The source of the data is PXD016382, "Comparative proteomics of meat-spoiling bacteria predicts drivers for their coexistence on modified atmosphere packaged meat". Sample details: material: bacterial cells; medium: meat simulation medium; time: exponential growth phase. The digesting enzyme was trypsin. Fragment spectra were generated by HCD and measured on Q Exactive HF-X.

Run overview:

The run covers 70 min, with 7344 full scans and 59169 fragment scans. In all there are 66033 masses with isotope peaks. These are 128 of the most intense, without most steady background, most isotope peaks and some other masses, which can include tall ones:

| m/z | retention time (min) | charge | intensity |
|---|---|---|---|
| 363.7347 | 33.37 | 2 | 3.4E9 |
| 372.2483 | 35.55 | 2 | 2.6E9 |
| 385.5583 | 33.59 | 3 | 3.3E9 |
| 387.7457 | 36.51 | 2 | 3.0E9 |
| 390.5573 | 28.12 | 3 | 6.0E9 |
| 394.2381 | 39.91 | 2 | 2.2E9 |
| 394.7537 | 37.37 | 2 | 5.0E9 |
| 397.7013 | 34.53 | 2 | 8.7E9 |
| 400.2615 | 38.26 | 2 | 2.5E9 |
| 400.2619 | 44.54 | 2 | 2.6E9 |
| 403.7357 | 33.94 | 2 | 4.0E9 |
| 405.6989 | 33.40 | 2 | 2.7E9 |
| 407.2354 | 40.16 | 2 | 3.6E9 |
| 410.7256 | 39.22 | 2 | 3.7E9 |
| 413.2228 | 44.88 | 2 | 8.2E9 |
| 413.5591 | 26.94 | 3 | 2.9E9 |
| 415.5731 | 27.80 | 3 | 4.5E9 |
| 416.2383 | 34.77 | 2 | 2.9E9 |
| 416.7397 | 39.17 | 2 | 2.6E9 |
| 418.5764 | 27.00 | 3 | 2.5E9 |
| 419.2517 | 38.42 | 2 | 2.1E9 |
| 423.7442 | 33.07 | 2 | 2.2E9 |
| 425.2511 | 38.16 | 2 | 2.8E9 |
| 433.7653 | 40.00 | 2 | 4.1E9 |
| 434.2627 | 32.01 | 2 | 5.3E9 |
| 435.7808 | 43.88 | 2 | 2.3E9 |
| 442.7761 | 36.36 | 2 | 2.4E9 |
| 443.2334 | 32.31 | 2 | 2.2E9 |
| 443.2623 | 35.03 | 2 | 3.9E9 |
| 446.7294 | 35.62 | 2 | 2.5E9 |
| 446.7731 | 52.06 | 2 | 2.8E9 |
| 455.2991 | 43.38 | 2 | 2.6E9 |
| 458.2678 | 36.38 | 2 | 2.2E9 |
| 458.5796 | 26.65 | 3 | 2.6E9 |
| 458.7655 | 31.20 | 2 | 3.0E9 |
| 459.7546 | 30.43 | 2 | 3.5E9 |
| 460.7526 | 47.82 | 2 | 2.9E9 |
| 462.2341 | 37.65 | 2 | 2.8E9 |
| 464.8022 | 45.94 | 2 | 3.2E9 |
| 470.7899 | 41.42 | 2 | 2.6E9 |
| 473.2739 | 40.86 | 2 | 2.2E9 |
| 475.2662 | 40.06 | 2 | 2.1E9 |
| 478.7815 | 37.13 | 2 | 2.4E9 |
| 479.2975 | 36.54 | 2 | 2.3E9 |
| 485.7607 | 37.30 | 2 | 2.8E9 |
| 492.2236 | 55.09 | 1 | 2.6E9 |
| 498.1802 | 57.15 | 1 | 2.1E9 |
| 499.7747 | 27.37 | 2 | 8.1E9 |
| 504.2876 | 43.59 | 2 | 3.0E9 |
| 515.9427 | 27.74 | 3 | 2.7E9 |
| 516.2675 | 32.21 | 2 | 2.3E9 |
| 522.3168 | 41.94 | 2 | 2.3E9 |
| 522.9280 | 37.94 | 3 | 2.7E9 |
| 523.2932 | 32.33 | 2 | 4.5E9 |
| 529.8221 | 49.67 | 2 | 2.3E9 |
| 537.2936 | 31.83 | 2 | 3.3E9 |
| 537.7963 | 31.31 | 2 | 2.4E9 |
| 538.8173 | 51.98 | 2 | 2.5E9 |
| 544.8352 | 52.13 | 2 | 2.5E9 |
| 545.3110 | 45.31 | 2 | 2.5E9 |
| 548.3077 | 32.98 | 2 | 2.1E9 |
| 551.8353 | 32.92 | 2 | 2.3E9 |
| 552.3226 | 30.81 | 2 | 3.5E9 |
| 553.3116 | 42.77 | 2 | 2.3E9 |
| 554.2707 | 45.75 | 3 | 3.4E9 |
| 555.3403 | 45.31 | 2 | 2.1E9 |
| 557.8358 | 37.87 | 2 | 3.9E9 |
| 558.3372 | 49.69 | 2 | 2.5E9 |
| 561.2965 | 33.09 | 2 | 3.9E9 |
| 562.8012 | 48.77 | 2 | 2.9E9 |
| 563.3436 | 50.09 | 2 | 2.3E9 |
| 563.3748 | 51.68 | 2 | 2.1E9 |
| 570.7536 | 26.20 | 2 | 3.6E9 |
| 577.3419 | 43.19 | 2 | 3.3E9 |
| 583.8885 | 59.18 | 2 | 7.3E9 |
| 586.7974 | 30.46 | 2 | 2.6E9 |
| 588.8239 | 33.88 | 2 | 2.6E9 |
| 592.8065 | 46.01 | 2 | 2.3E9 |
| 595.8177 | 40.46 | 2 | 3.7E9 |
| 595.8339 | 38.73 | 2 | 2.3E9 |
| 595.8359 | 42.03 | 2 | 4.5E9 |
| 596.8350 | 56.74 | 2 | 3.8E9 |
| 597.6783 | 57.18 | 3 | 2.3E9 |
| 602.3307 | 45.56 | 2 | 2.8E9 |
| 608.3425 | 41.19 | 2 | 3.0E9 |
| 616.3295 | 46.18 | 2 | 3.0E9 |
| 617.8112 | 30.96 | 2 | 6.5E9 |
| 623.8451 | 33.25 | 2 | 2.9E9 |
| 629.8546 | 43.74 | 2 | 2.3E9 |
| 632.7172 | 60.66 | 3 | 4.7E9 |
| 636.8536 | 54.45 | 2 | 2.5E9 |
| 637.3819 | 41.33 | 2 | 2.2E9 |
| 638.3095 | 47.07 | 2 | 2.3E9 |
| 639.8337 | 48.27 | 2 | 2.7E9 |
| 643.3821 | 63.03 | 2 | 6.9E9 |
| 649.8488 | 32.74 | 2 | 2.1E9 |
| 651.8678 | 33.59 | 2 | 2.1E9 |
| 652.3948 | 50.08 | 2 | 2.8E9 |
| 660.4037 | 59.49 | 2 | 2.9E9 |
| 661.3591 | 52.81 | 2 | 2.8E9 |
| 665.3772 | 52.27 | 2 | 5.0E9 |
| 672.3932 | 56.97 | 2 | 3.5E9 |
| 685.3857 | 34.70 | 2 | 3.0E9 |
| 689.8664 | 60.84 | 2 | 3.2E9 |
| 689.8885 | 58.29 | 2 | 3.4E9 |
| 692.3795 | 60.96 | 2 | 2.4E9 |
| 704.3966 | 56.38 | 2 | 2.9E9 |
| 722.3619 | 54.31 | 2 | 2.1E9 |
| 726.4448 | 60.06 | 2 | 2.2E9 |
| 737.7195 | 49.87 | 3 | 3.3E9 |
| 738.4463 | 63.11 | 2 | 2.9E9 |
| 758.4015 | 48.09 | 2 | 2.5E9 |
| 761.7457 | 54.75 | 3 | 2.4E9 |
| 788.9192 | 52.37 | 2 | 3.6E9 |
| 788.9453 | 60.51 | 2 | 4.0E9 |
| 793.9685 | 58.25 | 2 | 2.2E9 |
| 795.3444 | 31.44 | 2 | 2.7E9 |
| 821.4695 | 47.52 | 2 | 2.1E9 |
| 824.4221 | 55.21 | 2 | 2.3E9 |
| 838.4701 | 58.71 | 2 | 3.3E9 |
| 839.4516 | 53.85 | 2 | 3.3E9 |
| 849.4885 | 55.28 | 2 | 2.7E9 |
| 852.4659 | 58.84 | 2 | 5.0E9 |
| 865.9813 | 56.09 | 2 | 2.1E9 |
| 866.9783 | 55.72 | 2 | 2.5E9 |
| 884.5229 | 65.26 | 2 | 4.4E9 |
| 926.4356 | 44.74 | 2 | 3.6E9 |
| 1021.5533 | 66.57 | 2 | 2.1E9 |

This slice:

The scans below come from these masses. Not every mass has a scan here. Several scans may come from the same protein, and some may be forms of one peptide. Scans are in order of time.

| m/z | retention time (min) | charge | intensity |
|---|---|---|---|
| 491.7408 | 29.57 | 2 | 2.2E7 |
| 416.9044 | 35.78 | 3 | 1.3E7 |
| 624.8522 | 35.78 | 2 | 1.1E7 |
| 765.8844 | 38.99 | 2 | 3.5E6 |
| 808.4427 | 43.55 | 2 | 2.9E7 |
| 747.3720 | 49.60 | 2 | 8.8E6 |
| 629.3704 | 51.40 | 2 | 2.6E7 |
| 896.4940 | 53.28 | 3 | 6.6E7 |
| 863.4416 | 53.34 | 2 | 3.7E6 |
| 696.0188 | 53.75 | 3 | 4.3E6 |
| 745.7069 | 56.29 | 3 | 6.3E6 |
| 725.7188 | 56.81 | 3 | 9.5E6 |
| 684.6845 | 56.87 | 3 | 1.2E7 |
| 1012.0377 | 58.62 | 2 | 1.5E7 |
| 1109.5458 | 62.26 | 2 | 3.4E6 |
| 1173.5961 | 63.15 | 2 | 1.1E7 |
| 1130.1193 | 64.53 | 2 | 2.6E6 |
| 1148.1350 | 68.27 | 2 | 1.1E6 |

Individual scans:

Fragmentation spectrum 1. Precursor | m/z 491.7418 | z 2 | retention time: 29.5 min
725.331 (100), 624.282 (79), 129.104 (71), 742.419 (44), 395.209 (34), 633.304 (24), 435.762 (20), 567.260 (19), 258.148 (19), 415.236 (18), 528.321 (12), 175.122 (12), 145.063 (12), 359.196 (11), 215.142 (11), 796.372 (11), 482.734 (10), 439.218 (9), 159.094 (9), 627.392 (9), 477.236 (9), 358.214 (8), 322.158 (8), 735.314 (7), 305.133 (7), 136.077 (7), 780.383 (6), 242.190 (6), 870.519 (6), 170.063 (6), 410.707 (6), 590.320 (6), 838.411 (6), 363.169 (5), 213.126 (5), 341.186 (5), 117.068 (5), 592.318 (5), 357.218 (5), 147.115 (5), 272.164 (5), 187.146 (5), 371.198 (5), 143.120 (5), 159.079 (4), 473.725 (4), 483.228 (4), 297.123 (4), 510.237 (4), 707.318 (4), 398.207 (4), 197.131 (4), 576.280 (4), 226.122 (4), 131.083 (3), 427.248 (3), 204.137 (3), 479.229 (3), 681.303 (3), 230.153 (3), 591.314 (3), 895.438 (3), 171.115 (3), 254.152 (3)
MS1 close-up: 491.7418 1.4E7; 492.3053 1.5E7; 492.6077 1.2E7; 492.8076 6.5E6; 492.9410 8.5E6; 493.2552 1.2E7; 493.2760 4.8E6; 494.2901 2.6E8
Candidate: SGLTGGDGYR - 99%
Protein: L-serine dehydratase (sdaAA, A0A1D2LXS2)
Fragment assignments: 117.068 a(2) | 131.083 internal-TG-CO | 136.077 imm Y | 143.120 internal-GL-CO | 145.063 b(2) | 159.079 internal-TG | 171.115 internal-GL | 175.122 y(1) | 187.146 internal-LT-CO | 197.131 internal-LT-H2O | 215.142 internal-LT | 230.153 a(3) | 254.152 internal-GLT-H2O | 258.148 b(3) | 272.164 internal-GLT | 341.186 b(4)-H2O | 359.196 b(4) | 363.169 y(7)++ | 395.209 y(3) | 398.207 b(5)-H2O | 410.707 y(8)-H2O++ | 439.218 y(9)-H2O++ | 482.734 precursor-H2O++ | 483.228 precursor-NH3++ | 510.237 y(4) | 567.260 y(5) | 624.282 y(6) | 707.318 y(7)-H2O | 725.331 y(7) | 838.411 y(8) | 895.438 y(9)

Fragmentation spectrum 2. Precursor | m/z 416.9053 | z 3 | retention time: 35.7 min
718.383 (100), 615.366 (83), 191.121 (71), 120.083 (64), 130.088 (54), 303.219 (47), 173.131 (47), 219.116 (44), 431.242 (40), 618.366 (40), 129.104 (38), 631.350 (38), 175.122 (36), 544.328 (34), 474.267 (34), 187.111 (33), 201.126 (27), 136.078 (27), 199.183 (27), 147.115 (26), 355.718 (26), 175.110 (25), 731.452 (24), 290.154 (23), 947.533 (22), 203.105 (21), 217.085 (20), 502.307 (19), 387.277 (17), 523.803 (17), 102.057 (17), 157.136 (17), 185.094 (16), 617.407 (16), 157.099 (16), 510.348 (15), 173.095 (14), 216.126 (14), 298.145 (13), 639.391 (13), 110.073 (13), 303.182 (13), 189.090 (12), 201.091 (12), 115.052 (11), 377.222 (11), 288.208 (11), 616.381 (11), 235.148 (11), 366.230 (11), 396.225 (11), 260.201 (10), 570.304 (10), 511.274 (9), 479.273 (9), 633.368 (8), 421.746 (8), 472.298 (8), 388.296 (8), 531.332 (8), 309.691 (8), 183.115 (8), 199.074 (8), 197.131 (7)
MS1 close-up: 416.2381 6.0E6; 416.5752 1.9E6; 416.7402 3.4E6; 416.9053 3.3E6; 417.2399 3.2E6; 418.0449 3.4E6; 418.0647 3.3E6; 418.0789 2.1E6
Candidate: TTVSELSLDKR - 99%
Protein: DNA repair protein RecN (recN, A0A1D2LNW0)
Fragment assignments: 102.057 imm E | 175.110 a(2) | 175.122 y(1) | 185.094 b(2)-H2O | 203.105 b(2) | 303.219 y(2) | 366.230 y(6)++ | 421.746 y(7)-H2O++ | 474.267 y(8)++ | 523.803 y(9)++ | 531.332 y(4) | 618.366 y(5) | 731.452 y(6) | 947.533 y(8)

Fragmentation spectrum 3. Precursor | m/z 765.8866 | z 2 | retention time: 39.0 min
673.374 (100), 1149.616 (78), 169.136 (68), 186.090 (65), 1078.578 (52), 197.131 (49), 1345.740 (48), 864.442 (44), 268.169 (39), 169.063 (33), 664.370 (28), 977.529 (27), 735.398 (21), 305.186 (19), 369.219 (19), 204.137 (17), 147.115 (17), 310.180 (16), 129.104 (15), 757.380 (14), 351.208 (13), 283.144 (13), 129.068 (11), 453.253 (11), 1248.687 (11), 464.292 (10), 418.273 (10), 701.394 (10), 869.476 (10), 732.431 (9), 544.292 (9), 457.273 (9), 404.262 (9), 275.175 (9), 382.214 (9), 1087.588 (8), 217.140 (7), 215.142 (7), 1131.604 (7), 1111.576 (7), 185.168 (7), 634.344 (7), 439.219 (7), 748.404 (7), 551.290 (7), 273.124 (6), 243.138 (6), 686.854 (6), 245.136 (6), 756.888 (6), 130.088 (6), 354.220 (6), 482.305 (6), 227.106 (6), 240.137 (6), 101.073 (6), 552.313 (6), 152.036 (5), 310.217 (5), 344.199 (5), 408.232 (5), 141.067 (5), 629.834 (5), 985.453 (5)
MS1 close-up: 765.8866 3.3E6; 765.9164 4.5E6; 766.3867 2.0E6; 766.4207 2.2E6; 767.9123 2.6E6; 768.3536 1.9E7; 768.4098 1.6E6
Candidate: ASNFNQHWQLTGK - 90%
Protein: Putative Esterase/lipase (BTBSAS_120032, A0A2X0QE42)
Fragment assignments: 101.073 imm Q | 129.104 y(1)-H2O | 130.088 y(1)-NH3 | 141.067 b(2)-H2O | 147.115 y(1) | 204.137 y(2) | 273.124 b(3) | 305.186 y(3) | 418.273 y(4) | 629.834 y(10)++ | 686.854 y(11)++ | 756.888 precursor-H2O++ | 757.380 precursor-NH3++ | 869.476 y(7) | 1111.576 y(9)
Probably mixed in: GQPVATIETTEGTVK (2+, m/z 765.92): 186.090 b(2) | 283.144 b(3) | 382.214 b(4) | 453.253 b(5) | 735.398 y(7) | 864.442 y(8) | 977.529 y(9) | 1078.578 y(10) | 1149.616 y(11) | 1248.687 y(12) | 1345.740 y(13)

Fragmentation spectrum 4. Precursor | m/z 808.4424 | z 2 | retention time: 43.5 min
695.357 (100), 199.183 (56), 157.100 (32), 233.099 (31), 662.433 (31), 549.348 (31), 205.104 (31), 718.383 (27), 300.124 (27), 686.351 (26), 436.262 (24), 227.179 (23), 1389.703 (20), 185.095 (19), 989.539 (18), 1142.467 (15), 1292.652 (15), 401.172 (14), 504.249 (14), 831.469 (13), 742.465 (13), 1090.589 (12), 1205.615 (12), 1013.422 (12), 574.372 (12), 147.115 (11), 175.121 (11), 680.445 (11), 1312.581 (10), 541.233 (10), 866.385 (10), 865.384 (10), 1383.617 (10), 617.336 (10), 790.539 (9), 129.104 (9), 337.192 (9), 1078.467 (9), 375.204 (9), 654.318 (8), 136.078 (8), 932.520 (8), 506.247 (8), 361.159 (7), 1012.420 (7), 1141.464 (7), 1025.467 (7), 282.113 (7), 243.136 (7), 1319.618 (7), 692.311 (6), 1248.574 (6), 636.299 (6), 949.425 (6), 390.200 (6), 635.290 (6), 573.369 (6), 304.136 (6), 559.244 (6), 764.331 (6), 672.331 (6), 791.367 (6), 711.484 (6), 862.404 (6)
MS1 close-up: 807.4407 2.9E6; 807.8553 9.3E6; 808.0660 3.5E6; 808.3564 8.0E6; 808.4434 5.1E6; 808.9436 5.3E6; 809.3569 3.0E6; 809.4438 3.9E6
Candidate: LIPSDTGTITLNNEK - 99%
Protein: Manganese ABC transporter (ATP-binding protein) (mntB, A0A2X0QLX6)
Fragment assignments: 129.104 y(1)-H2O | 147.115 y(1) | 199.183 a(2) | 227.179 b(2) | 282.113 internal-PSD-H2O | 300.124 internal-PSD | 390.200 y(3) | 401.172 internal-PSDT | 504.249 y(4) | 559.244 internal-PSDTGT | 617.336 y(5) | 686.351 y(13)-H2O++ | 695.357 y(13)++ | 718.383 y(6) | 831.469 y(7) | 932.520 y(8) | 989.539 y(9) | 1090.589 y(10) | 1205.615 y(11) | 1292.652 y(12) | 1389.703 y(13)
Probably mixed in: TM[Oxidation]AGLEMTEEMAER (2+, m/z 807.86): 175.121 y(1) | 375.204 y(3) | 506.247 y(4) | 635.290 y(5) | 764.331 y(6) | 865.384 y(7)

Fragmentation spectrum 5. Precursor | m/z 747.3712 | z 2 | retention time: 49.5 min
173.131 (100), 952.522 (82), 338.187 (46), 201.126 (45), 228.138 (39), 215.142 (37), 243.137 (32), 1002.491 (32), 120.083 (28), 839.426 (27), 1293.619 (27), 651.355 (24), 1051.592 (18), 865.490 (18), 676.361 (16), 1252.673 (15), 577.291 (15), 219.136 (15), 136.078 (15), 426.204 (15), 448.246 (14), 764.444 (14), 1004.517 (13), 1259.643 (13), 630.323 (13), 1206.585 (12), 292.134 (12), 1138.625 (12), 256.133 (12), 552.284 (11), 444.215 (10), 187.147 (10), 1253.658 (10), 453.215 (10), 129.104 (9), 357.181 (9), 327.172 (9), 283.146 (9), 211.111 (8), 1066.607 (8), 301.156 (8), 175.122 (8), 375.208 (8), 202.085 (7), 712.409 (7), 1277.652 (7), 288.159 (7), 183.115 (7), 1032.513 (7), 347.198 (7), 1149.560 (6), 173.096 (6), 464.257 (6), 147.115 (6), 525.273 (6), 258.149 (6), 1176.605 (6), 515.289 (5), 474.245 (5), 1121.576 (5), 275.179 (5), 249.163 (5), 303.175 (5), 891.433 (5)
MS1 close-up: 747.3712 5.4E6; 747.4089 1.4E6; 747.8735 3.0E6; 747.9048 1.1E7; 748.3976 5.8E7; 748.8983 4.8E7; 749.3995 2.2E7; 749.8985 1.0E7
Candidate: SLSGFYYVETAEK - 99%
Protein: Small ribosomal subunit biogenesis GTPase RsgA (rsgA, A0A1D2LHF2)
Fragment assignments: 120.083 imm F | 129.104 y(1)-H2O | 136.078 imm Y | 147.115 y(1) | 173.131 a(2) | 183.115 b(2)-H2O | 201.126 b(2) | 258.149 y(2)-H2O | 288.159 b(3) | 292.134 internal-SGF | 327.172 b(4)-H2O | 347.198 y(3) | 448.246 y(4) | 474.245 b(5)-H2O | 577.291 y(5) | 676.361 y(6) | 839.426 y(7) | 1002.491 y(8) | 1149.560 y(9) | 1206.585 y(10) | 1293.619 y(11)

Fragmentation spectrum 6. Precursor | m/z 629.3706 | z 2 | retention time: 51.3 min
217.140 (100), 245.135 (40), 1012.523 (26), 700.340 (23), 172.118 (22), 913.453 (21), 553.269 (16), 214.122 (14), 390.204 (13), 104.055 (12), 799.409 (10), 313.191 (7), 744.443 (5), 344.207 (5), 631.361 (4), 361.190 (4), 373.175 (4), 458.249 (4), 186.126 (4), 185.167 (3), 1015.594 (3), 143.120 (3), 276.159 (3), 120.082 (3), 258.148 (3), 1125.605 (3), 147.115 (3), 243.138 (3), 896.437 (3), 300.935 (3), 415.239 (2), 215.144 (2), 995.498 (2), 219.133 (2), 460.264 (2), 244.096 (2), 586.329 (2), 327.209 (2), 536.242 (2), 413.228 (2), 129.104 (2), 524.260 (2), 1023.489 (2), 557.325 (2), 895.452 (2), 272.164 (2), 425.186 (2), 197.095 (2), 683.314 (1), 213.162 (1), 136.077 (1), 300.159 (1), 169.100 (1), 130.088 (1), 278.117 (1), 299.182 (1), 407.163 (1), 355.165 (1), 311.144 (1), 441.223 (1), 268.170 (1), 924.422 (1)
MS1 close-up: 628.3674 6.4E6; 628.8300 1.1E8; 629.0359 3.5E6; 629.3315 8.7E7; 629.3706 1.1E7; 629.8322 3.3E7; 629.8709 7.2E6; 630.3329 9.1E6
Candidate: LETGIISAALNR - 60%
Protein: Small ribosomal subunit biogenesis GTPase RsgA (rsgA, A0A1D2LHF2), if the peptide is right
Fragment assignments: 243.138 b(2) | 631.361 y(6) | 744.443 y(7) | 1015.594 y(10)

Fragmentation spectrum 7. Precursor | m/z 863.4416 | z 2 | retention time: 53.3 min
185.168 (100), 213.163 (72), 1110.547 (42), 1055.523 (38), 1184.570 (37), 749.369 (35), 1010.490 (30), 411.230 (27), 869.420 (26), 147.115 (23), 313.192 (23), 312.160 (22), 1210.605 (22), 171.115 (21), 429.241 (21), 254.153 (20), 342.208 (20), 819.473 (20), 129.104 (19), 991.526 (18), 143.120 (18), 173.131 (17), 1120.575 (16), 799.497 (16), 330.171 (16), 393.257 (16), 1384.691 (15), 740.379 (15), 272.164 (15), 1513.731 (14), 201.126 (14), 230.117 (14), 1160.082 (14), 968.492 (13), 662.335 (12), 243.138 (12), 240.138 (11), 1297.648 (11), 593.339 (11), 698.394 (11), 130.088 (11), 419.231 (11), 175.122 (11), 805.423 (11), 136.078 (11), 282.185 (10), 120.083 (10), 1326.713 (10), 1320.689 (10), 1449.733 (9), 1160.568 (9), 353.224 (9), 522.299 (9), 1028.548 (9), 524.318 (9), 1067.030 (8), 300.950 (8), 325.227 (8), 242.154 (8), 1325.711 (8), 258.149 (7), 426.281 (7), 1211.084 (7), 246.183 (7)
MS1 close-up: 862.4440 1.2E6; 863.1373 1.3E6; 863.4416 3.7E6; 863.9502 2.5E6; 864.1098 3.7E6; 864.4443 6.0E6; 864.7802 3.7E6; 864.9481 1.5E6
Candidate: VIESLESVEM[Oxidation]AEFVK - 90%
Protein: Manganese ABC transporter (ATP-binding protein) (mntB, A0A2X0QLX6)
Fragment assignments: 120.083 imm F | 129.104 y(1)-H2O | 130.088 y(1)-NH3 | 147.115 y(1) | 173.131 internal-SL-CO | 185.168 a(2) | 201.126 internal-SL | 213.163 b(2) | 243.138 internal-IE | 246.183 y(2) | 312.160 internal-IES-H2O | 330.171 internal-IES | 342.208 b(3) | 393.257 y(3) | 411.230 b(4)-H2O | 429.241 b(4) | 522.299 y(4) | 524.318 b(5)-H2O | 593.339 y(5) | 740.379 y(6) | 805.423 y(7)-CH4SO | 869.420 y(7) | 968.492 y(8) | 991.526 y(9)-CH4SO | 1055.523 y(9) | 1120.575 y(10)-CH4SO | 1184.570 y(10) | 1297.648 y(11) | 1320.689 y(12)-CH4SO | 1384.691 y(12) | 1449.733 y(13)-CH4SO | 1513.731 y(13)

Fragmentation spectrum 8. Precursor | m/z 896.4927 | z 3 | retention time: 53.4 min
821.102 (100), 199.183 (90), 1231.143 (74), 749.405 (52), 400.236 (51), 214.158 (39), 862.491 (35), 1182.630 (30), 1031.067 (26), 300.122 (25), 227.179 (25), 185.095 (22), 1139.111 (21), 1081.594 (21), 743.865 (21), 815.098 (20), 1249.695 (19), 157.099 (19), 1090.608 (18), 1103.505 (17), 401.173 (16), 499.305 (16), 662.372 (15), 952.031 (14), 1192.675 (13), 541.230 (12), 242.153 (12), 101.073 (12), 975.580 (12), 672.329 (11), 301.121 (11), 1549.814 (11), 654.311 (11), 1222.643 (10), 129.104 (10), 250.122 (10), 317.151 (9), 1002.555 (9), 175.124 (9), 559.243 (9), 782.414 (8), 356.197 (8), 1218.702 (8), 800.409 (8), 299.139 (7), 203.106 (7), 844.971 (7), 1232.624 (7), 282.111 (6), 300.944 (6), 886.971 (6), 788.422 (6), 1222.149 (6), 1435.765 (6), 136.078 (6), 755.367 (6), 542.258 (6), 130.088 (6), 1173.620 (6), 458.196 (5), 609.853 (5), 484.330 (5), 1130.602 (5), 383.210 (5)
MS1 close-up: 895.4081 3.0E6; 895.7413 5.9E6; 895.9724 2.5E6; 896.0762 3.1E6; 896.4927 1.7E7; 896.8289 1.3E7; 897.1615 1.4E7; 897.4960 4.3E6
Compared with scan 4, the neutral mass is about 1071.59 Da heavier. Recurring here: that scan's b(2). Moved by the same mass, divided by the ion's charge: that scan's y(1) to 1218.702 (y(10) here), y(13)++ to 1231.143 (y(22)++ here).
Candidate: LIPSDTGTITLNNEKDIISYVPQR - 99%
Protein: Manganese ABC transporter (ATP-binding protein) (mntB, A0A2X0QLX6)
Fragment assignments: 101.073 imm Q | 136.078 imm Y | 157.099 internal-PS-CO | 175.124 y(1) | 185.095 internal-PS | 199.183 a(2) | 227.179 b(2) | 282.111 internal-PSD-H2O | 300.122 internal-PSD | 383.210 y(3)-NH3 | 400.236 y(3) | 401.173 internal-PSDT | 458.196 internal-PSDTG | 499.305 y(4) | 559.243 internal-PSDTGT | 609.853 y(10)++ | 662.372 y(5) | 749.405 y(6) | 788.422 y(13)++ | 821.102 y(22)+++ | 844.971 y(14)++ | 862.491 y(7) | 886.971 y(15)-NH3++ | 952.031 y(16)++ | 975.580 y(8) | 1002.555 y(17)++ | 1031.067 y(18)++ | 1081.594 y(19)++ | 1090.608 y(9) | 1130.602 y(20)-NH3++ | 1139.111 y(20)++ | 1173.620 y(21)-H2O++ | 1182.630 y(21)++ | 1218.702 y(10) | 1222.149 y(22)-H2O++ | 1222.643 y(22)-NH3++ | 1231.143 y(22)++

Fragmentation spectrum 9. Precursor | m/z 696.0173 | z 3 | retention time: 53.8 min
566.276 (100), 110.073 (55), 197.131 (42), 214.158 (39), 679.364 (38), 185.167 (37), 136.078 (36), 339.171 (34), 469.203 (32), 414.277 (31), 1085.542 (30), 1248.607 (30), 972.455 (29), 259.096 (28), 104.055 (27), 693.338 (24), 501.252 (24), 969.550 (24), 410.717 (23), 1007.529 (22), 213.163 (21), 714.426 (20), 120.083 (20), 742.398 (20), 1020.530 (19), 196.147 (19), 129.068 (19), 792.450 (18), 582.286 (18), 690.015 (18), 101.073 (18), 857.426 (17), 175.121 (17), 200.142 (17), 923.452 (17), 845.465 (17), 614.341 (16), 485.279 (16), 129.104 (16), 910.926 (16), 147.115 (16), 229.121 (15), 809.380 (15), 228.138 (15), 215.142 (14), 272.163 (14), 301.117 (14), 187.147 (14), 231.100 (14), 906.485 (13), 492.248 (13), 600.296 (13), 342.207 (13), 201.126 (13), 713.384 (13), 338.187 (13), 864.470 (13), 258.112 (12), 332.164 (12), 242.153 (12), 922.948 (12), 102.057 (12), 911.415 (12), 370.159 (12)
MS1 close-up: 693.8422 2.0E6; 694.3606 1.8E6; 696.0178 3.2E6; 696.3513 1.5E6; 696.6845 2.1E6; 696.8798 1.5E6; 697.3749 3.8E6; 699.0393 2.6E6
Candidate: QINITMHYLDDQLYYR - 99%
Protein: Putative Esterase/lipase (BTBSAS_120032, A0A2X0QE42)
Fragment assignments: 101.073 a(1) | 104.055 imm M | 110.073 imm H | 136.078 imm Y | 175.121 y(1) | 214.158 a(2) | 242.153 b(2) | 338.187 y(2) | 339.171 b(3)-NH3 | 370.159 internal-TMH | 410.717 b(7)-H2O++ | 492.248 b(8)-H2O++ | 501.252 y(3) | 614.341 y(4) | 690.015 precursor-H2O+++ | 693.338 y(10)++ | 742.398 y(5) | 809.380 y(12)++ | 857.426 y(6) | 922.948 y(14)++ | 923.452 y(14)++ isotope | 972.455 y(7) | 1085.542 y(8) | 1248.607 y(9)

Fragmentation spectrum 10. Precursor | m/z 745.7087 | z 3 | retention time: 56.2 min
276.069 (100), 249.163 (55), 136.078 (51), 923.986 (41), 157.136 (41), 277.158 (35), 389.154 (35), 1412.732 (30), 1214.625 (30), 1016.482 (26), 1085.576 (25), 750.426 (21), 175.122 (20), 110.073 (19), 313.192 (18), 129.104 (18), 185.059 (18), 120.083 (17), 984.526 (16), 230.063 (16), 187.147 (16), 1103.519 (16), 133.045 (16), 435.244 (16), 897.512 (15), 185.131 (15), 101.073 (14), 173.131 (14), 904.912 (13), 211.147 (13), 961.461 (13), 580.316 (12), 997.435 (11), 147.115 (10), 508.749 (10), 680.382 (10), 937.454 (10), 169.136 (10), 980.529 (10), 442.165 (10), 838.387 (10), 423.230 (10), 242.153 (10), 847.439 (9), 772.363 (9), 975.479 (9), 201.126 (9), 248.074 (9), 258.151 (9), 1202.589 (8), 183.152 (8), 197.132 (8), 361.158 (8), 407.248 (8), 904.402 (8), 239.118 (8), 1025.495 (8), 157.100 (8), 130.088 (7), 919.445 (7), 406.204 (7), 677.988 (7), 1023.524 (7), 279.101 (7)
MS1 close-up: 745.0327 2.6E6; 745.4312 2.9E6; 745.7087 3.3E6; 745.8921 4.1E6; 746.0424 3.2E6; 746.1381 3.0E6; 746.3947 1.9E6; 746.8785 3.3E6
Candidate: C[Carbamidomethyl]DLPVTHPLVSPFYADFEK - 99%
Protein: Putative Esterase/lipase (BTBSAS_120032, A0A2X0QE42)
Fragment assignments: 110.073 imm H | 120.083 imm F | 129.104 y(1)-H2O | 130.088 y(1)-NH3 | 133.045 a(1) | 136.078 imm Y | 147.115 y(1) | 169.136 internal-PV-CO | 173.131 internal-VT-CO | 183.152 internal-LP-CO | 197.132 internal-PV | 201.126 internal-VT | 211.147 internal-LP | 239.118 internal-TH | 248.074 a(2) | 258.151 y(2)-H2O | 276.069 b(2) | 361.158 a(3) | 389.154 b(3) | 406.204 y(3)-NH3 | 423.230 y(3) | 435.244 internal-PVTH | 508.749 y(8)++ | 772.363 y(6) | 923.986 y(16)++ | 980.529 y(17)++ | 1016.482 y(8) | 1103.519 y(9) | 1202.589 y(10) | 1412.732 y(12)
Probably mixed in: YLETSFGIYELR (2+, m/z 745.89): 175.122 y(1) | 277.158 b(2) | 580.316 y(4) | 750.426 y(6) | 984.526 y(8) | 1085.576 y(9) | 1214.625 y(10)

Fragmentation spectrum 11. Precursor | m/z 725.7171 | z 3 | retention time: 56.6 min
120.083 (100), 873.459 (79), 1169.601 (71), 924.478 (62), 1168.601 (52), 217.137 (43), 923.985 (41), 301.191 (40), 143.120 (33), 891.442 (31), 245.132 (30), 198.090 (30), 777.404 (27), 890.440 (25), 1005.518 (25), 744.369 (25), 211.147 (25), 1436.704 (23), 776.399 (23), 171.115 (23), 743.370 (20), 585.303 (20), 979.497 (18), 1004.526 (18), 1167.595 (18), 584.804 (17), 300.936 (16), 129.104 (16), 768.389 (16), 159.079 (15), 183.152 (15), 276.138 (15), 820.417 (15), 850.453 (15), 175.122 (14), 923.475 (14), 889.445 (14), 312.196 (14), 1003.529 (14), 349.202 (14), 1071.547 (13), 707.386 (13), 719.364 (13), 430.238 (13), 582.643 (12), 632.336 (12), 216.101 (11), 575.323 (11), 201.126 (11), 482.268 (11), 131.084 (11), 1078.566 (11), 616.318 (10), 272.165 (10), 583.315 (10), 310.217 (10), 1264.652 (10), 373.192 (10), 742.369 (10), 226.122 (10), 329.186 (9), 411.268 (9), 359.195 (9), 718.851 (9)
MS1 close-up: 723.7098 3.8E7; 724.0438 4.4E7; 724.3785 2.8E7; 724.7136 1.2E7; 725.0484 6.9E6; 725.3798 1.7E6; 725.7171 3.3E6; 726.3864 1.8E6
Candidate: ASGITPLVGDWVEFQADNKK - 99%
Protein: Small ribosomal subunit biogenesis GTPase RsgA (rsgA, A0A1D2LHF2)
Fragment assignments: 120.083 imm F | 129.104 y(1)-H2O | 131.084 a(2) | 159.079 b(2) | 198.090 b(3)-H2O | 216.101 b(3) | 272.165 internal-GIT | 301.191 a(4) | 310.217 internal-PLV | 312.196 internal-ITP | 329.186 b(4) | 359.195 internal-SGIT | 411.268 internal-TPLV | 430.238 b(5) | 482.268 internal-PLVGD | 575.323 y(5) | 718.851 y(12)++ | 768.389 y(13)++ | 850.453 y(7) | 873.459 y(15)++ | 923.985 y(16)++ | 979.497 y(8) | 1078.566 y(9) | 1264.652 y(10) | 1436.704 y(12)

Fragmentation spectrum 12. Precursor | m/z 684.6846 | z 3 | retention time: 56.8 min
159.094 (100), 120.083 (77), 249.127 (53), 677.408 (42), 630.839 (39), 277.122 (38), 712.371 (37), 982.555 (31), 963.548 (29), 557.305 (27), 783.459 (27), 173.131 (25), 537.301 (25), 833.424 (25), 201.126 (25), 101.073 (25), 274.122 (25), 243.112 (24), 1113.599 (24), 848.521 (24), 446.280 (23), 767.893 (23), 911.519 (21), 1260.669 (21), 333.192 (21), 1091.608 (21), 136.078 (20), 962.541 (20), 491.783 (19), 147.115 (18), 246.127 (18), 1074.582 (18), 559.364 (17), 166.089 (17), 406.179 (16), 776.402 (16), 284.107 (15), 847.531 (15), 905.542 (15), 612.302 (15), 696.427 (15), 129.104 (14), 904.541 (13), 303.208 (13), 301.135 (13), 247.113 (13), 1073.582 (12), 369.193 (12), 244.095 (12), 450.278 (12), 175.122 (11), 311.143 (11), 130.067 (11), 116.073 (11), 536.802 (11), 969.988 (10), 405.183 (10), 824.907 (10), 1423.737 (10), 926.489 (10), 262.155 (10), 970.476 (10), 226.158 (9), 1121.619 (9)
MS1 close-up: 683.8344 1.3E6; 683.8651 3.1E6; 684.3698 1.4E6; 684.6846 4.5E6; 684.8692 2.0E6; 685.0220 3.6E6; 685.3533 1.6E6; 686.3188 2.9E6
Candidate: ISWNQYFMAQSHLLASR - 99%
Protein: ComE operon protein 2 (BTBSAS_110022, A0A291KHQ2)
Fragment assignments: 101.073 imm Q | 120.083 imm F | 136.078 imm Y | 159.094 imm W | 173.131 a(2) | 175.122 y(1) | 201.126 b(2) | 243.112 internal-NQ | 246.127 internal-SW-CO | 262.155 y(2) | 274.122 internal-SW | 301.135 internal-WN | 311.143 internal-YF | 333.192 y(3) | 369.193 b(3)-H2O | 406.179 internal-NQY | 446.280 y(4) | 491.783 y(9)++ | 557.305 y(10)++ | 559.364 y(5) | 630.839 y(11)++ | 696.427 y(6) | 712.371 y(12)++ | 767.893 y(13)-NH3++ | 776.402 y(13)++ | 783.459 y(7) | 824.907 y(14)-NH3++ | 833.424 y(14)++ | 911.519 y(8) | 969.988 y(16)++ | 982.555 y(9) | 1113.599 y(10) | 1260.669 y(11) | 1423.737 y(12)
Probably mixed in: FEQDGLGGLFGVK (2+, m/z 683.87): 147.115 y(1) | 277.122 b(2) | 303.208 y(3) | 405.183 b(3) | 450.278 y(4) | 677.408 y(7) | 962.541 y(10)

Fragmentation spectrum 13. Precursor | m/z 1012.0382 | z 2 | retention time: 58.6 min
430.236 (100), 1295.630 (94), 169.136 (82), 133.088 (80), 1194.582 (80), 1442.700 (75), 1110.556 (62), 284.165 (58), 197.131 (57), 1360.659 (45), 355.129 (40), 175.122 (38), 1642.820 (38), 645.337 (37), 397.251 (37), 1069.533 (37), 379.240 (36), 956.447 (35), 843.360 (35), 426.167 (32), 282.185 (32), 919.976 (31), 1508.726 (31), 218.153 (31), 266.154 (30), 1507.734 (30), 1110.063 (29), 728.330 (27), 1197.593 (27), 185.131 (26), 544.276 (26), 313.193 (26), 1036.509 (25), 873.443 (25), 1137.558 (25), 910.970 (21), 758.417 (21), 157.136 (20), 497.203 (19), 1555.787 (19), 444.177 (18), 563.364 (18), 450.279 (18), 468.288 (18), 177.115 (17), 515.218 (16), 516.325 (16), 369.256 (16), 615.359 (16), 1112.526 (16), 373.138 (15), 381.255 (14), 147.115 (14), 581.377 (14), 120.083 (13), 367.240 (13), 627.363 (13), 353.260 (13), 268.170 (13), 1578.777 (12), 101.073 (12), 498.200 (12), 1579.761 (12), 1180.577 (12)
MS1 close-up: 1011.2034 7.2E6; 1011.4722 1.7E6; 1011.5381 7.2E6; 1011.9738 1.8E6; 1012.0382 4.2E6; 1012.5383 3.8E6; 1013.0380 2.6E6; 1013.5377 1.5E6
Candidate: IAPVSLFTGTYDITNPDAK - 99%
Protein: Putative Esterase/lipase (BTBSAS_120032, A0A2X0QE42)
Fragment assignments: 120.083 imm F | 147.115 y(1) | 157.136 a(2) | 185.131 b(2) | 218.153 y(2) | 266.154 internal-PVS-H2O | 268.170 internal-APV | 282.185 b(3) | 284.165 internal-PVS | 353.260 a(4) | 381.255 b(4) | 397.251 internal-PVSL | 430.236 y(4) | 450.279 b(5)-H2O | 468.288 b(5) | 544.276 y(5) | 563.364 b(6)-H2O | 581.377 b(6) | 758.417 y(7) | 873.443 y(8) | 910.970 y(17)-H2O++ | 919.976 y(17)++ | 1036.509 y(9) | 1137.558 y(10) | 1194.582 y(11) | 1295.630 y(12) | 1442.700 y(13) | 1555.787 y(14) | 1642.820 y(15)
Probably mixed in: EENAAFYQLIDSYTSDR (2+, m/z 1011.47): 175.122 y(1) | 373.138 b(3) | 444.177 b(4) | 515.218 b(5) | 728.330 y(6) | 843.360 y(7) | 956.447 y(8) | 1069.533 y(9) | 1197.593 y(10) | 1360.659 y(11) | 1507.734 y(12) | 1578.777 y(13)

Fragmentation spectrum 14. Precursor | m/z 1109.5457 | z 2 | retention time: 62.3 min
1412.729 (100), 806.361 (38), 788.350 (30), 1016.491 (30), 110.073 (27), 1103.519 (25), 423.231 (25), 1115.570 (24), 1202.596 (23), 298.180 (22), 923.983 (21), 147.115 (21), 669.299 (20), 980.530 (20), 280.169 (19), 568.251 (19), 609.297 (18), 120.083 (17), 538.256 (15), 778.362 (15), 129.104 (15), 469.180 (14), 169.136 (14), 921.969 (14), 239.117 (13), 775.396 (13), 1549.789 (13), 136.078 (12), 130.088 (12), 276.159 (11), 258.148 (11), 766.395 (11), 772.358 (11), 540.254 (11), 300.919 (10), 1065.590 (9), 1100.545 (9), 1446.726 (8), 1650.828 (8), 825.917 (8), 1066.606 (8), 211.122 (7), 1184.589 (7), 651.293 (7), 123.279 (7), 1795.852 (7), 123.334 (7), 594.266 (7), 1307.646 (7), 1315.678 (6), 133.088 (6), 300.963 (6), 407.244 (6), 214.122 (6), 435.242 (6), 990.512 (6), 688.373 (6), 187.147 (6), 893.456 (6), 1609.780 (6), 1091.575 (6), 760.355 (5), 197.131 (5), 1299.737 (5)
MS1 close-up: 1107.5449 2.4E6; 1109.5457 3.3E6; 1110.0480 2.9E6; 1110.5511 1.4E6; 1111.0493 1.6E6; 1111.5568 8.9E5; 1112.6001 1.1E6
Compared with scan 10, the neutral mass is about 17.03 Da lighter. The peaks in common include that scan's y(1), y(3), y(6), y(9), y(12), y(16)++ and y(17)++.
Candidate: C[Pyro-carbamidomethyl]DLPVTHPLVSPFYADFEK - 75%
Protein: Putative Esterase/lipase (BTBSAS_120032, A0A2X0QE42), if the peptide is right
Fragment assignments: 110.073 imm H | 120.083 imm F | 129.104 y(1)-H2O | 130.088 y(1)-NH3 | 136.078 imm Y | 147.115 y(1) | 169.136 internal-PV-CO | 197.131 internal-PV | 211.122 internal-TH-CO | 239.117 internal-TH | 258.148 y(2)-H2O | 276.159 y(2) | 280.169 internal-PVT-H2O | 298.180 internal-PVT | 423.231 y(3) | 435.242 internal-PVTH | 469.180 b(4) | 538.256 y(4) | 540.254 a(5) | 568.251 b(5) | 594.266 internal-PFYAD | 609.297 y(5) | 651.293 b(6)-H2O | 669.299 b(6) | 766.395 y(13)-H2O++ | 772.358 y(6) | 775.396 y(13)++ | 778.362 a(7) | 788.350 b(7)-H2O | 806.361 b(7) | 825.917 y(14)++ | 923.983 y(16)++ | 980.530 y(17)++ | 1016.491 b(9) | 1100.545 precursor-H2O++ | 1103.519 y(9) | 1115.570 b(10) | 1184.589 b(11)-H2O | 1202.596 b(11) | 1315.678 y(11) | 1412.729 y(12) | 1446.726 b(13) | 1549.789 y(13) | 1609.780 b(14) | 1650.828 y(14) | 1795.852 b(16)

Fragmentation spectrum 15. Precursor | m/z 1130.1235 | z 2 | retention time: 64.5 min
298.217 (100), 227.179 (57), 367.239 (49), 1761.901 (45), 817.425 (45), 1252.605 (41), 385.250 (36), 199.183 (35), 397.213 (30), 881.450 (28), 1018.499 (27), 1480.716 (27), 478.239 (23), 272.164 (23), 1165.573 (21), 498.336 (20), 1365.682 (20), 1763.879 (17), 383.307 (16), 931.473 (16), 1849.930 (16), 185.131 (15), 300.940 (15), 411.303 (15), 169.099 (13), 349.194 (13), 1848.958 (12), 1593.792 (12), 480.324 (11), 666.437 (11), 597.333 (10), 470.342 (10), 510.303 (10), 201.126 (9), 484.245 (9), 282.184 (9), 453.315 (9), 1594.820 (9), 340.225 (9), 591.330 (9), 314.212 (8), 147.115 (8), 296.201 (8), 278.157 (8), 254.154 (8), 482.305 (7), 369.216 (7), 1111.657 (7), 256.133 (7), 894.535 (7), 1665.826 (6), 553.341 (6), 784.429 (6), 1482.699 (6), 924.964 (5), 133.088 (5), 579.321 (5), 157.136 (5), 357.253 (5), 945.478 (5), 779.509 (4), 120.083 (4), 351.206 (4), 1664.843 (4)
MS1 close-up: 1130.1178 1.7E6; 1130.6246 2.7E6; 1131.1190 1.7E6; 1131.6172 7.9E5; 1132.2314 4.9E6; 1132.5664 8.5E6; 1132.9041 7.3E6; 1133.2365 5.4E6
Candidate: IIALSPALDLSFSNPEIEAMK - 90%
Protein: Putative Esterase/lipase (BTBSAS_120032, A0A2X0QE42)
Fragment assignments: 120.083 imm F | 147.115 y(1) | 157.136 internal-IA-CO | 169.099 internal-PA | 185.131 internal-IA | 199.183 a(2) | 201.126 internal-LS | 227.179 b(2) | 254.154 internal-ALS-H2O | 256.133 internal-SPA | 272.164 internal-ALS | 278.157 y(2) | 282.184 internal-PAL | 298.217 b(3) | 349.194 y(3) | 369.216 internal-ALSP | 383.307 a(4) | 385.250 internal-IALS | 397.213 internal-PALD | 411.303 b(4) | 470.342 a(5) | 478.239 y(4) | 480.324 b(5)-H2O | 498.336 b(5) | 510.303 internal-PALDL | 591.330 y(5) | 597.333 internal-PALDLS | 779.509 b(8) | 817.425 y(7) | 881.450 y(16)++ | 894.535 b(9) | 924.964 y(17)++ | 931.473 y(8) | 1018.499 y(9) | 1165.573 y(10) | 1252.605 y(11) | 1365.682 y(12) | 1480.716 y(13) | 1593.792 y(14) | 1664.843 y(15) | 1761.901 y(16)

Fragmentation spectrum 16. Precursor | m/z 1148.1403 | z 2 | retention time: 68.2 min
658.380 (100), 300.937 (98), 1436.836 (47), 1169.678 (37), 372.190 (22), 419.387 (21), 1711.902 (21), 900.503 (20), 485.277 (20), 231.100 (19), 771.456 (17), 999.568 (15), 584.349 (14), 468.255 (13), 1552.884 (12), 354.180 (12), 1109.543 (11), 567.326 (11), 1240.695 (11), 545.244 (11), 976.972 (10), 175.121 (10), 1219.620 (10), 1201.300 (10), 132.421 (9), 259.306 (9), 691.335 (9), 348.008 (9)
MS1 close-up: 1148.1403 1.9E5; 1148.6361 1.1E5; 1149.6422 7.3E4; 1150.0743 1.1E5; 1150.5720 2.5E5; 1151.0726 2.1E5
Candidate: NSLGLVC[Carbamidomethyl]DPVAGLVEIPC[Carbamidomethyl]IIR - 90%
Protein: L-serine dehydratase (sdaAA, A0A1D2LXS2)
Fragment assignments: 175.121 y(1) | 354.180 b(4)-H2O | 372.190 b(4) | 468.255 b(5)-NH3 | 485.277 b(5) | 567.326 b(6)-NH3 | 584.349 b(6) | 658.380 y(5) | 771.456 y(6) | 900.503 y(7) | 999.568 y(8) | 1109.543 b(11)-NH3 | 1169.678 y(10) | 1240.695 y(11) | 1436.836 y(13) | 1711.902 y(15)

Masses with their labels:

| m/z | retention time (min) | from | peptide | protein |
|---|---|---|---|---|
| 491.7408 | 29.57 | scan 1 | SGLTGGDGYR | sdaAA |
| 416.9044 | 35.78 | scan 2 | TTVSELSLDKR | recN |
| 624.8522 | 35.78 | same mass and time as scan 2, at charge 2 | TTVSELSLDKR | recN |
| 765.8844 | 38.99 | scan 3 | ASNFNQHWQLTGK | Putative Esterase/lipase (A0A2X0QE42) |
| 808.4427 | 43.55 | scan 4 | LIPSDTGTITLNNEK | mntB |
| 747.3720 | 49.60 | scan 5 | SLSGFYYVETAEK | rsgA |
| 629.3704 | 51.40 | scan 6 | LETGIISAALNR (uncertain) | rsgA, if the peptide is right |
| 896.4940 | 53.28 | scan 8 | LIPSDTGTITLNNEKDIISYVPQR | mntB |
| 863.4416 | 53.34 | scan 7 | VIESLESVEM[Oxidation]AEFVK | mntB |
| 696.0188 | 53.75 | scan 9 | QINITMHYLDDQLYYR | Putative Esterase/lipase (A0A2X0QE42) |
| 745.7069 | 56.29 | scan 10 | C[Carbamidomethyl]DLPVTHPLVSPFYADFEK | Putative Esterase/lipase (A0A2X0QE42) |
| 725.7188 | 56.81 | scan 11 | ASGITPLVGDWVEFQADNKK | rsgA |
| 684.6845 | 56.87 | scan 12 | ISWNQYFMAQSHLLASR | ComE operon protein 2 (A0A291KHQ2) |
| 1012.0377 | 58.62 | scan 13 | IAPVSLFTGTYDITNPDAK | Putative Esterase/lipase (A0A2X0QE42) |
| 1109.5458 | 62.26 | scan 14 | C[Pyro-carbamidomethyl]DLPVTHPLVSPFYADFEK (uncertain) | Putative Esterase/lipase (A0A2X0QE42), if the peptide is right |
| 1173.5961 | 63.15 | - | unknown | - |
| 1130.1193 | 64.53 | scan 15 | IIALSPALDLSFSNPEIEAMK | Putative Esterase/lipase (A0A2X0QE42) |
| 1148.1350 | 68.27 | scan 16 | NSLGLVC[Carbamidomethyl]DPVAGLVEIPC[Carbamidomethyl]IIR | sdaAA |

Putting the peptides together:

- Scans 1 and 16: 2 peptides of L-serine dehydratase (sdaAA, A0A1D2LXS2). These scans cover residues 66-75 and 204-224 of its 300 residues.
- Scans 3, 9, 10, 13 and 15: 5 peptides of Putative Esterase/lipase (BTBSAS_120032, A0A2X0QE42). These scans cover residues 15-27, 51-66, 174-194 and 214-251 of its 303 residues. Scan 14 may belong here too.
- Scans 4, 7 and 8: 3 peptides of Manganese ABC transporter (ATP-binding protein) (mntB, A0A2X0QLX6). These scans cover residues 49-72 and 109-123 of its 230 residues.
- Scans 5 and 11: 2 peptides of Small ribosomal subunit biogenesis GTPase RsgA (rsgA, A0A1D2LHF2). These scans cover residues 9-21 and 34-53 of its 294 residues. Scan 6 may belong here too.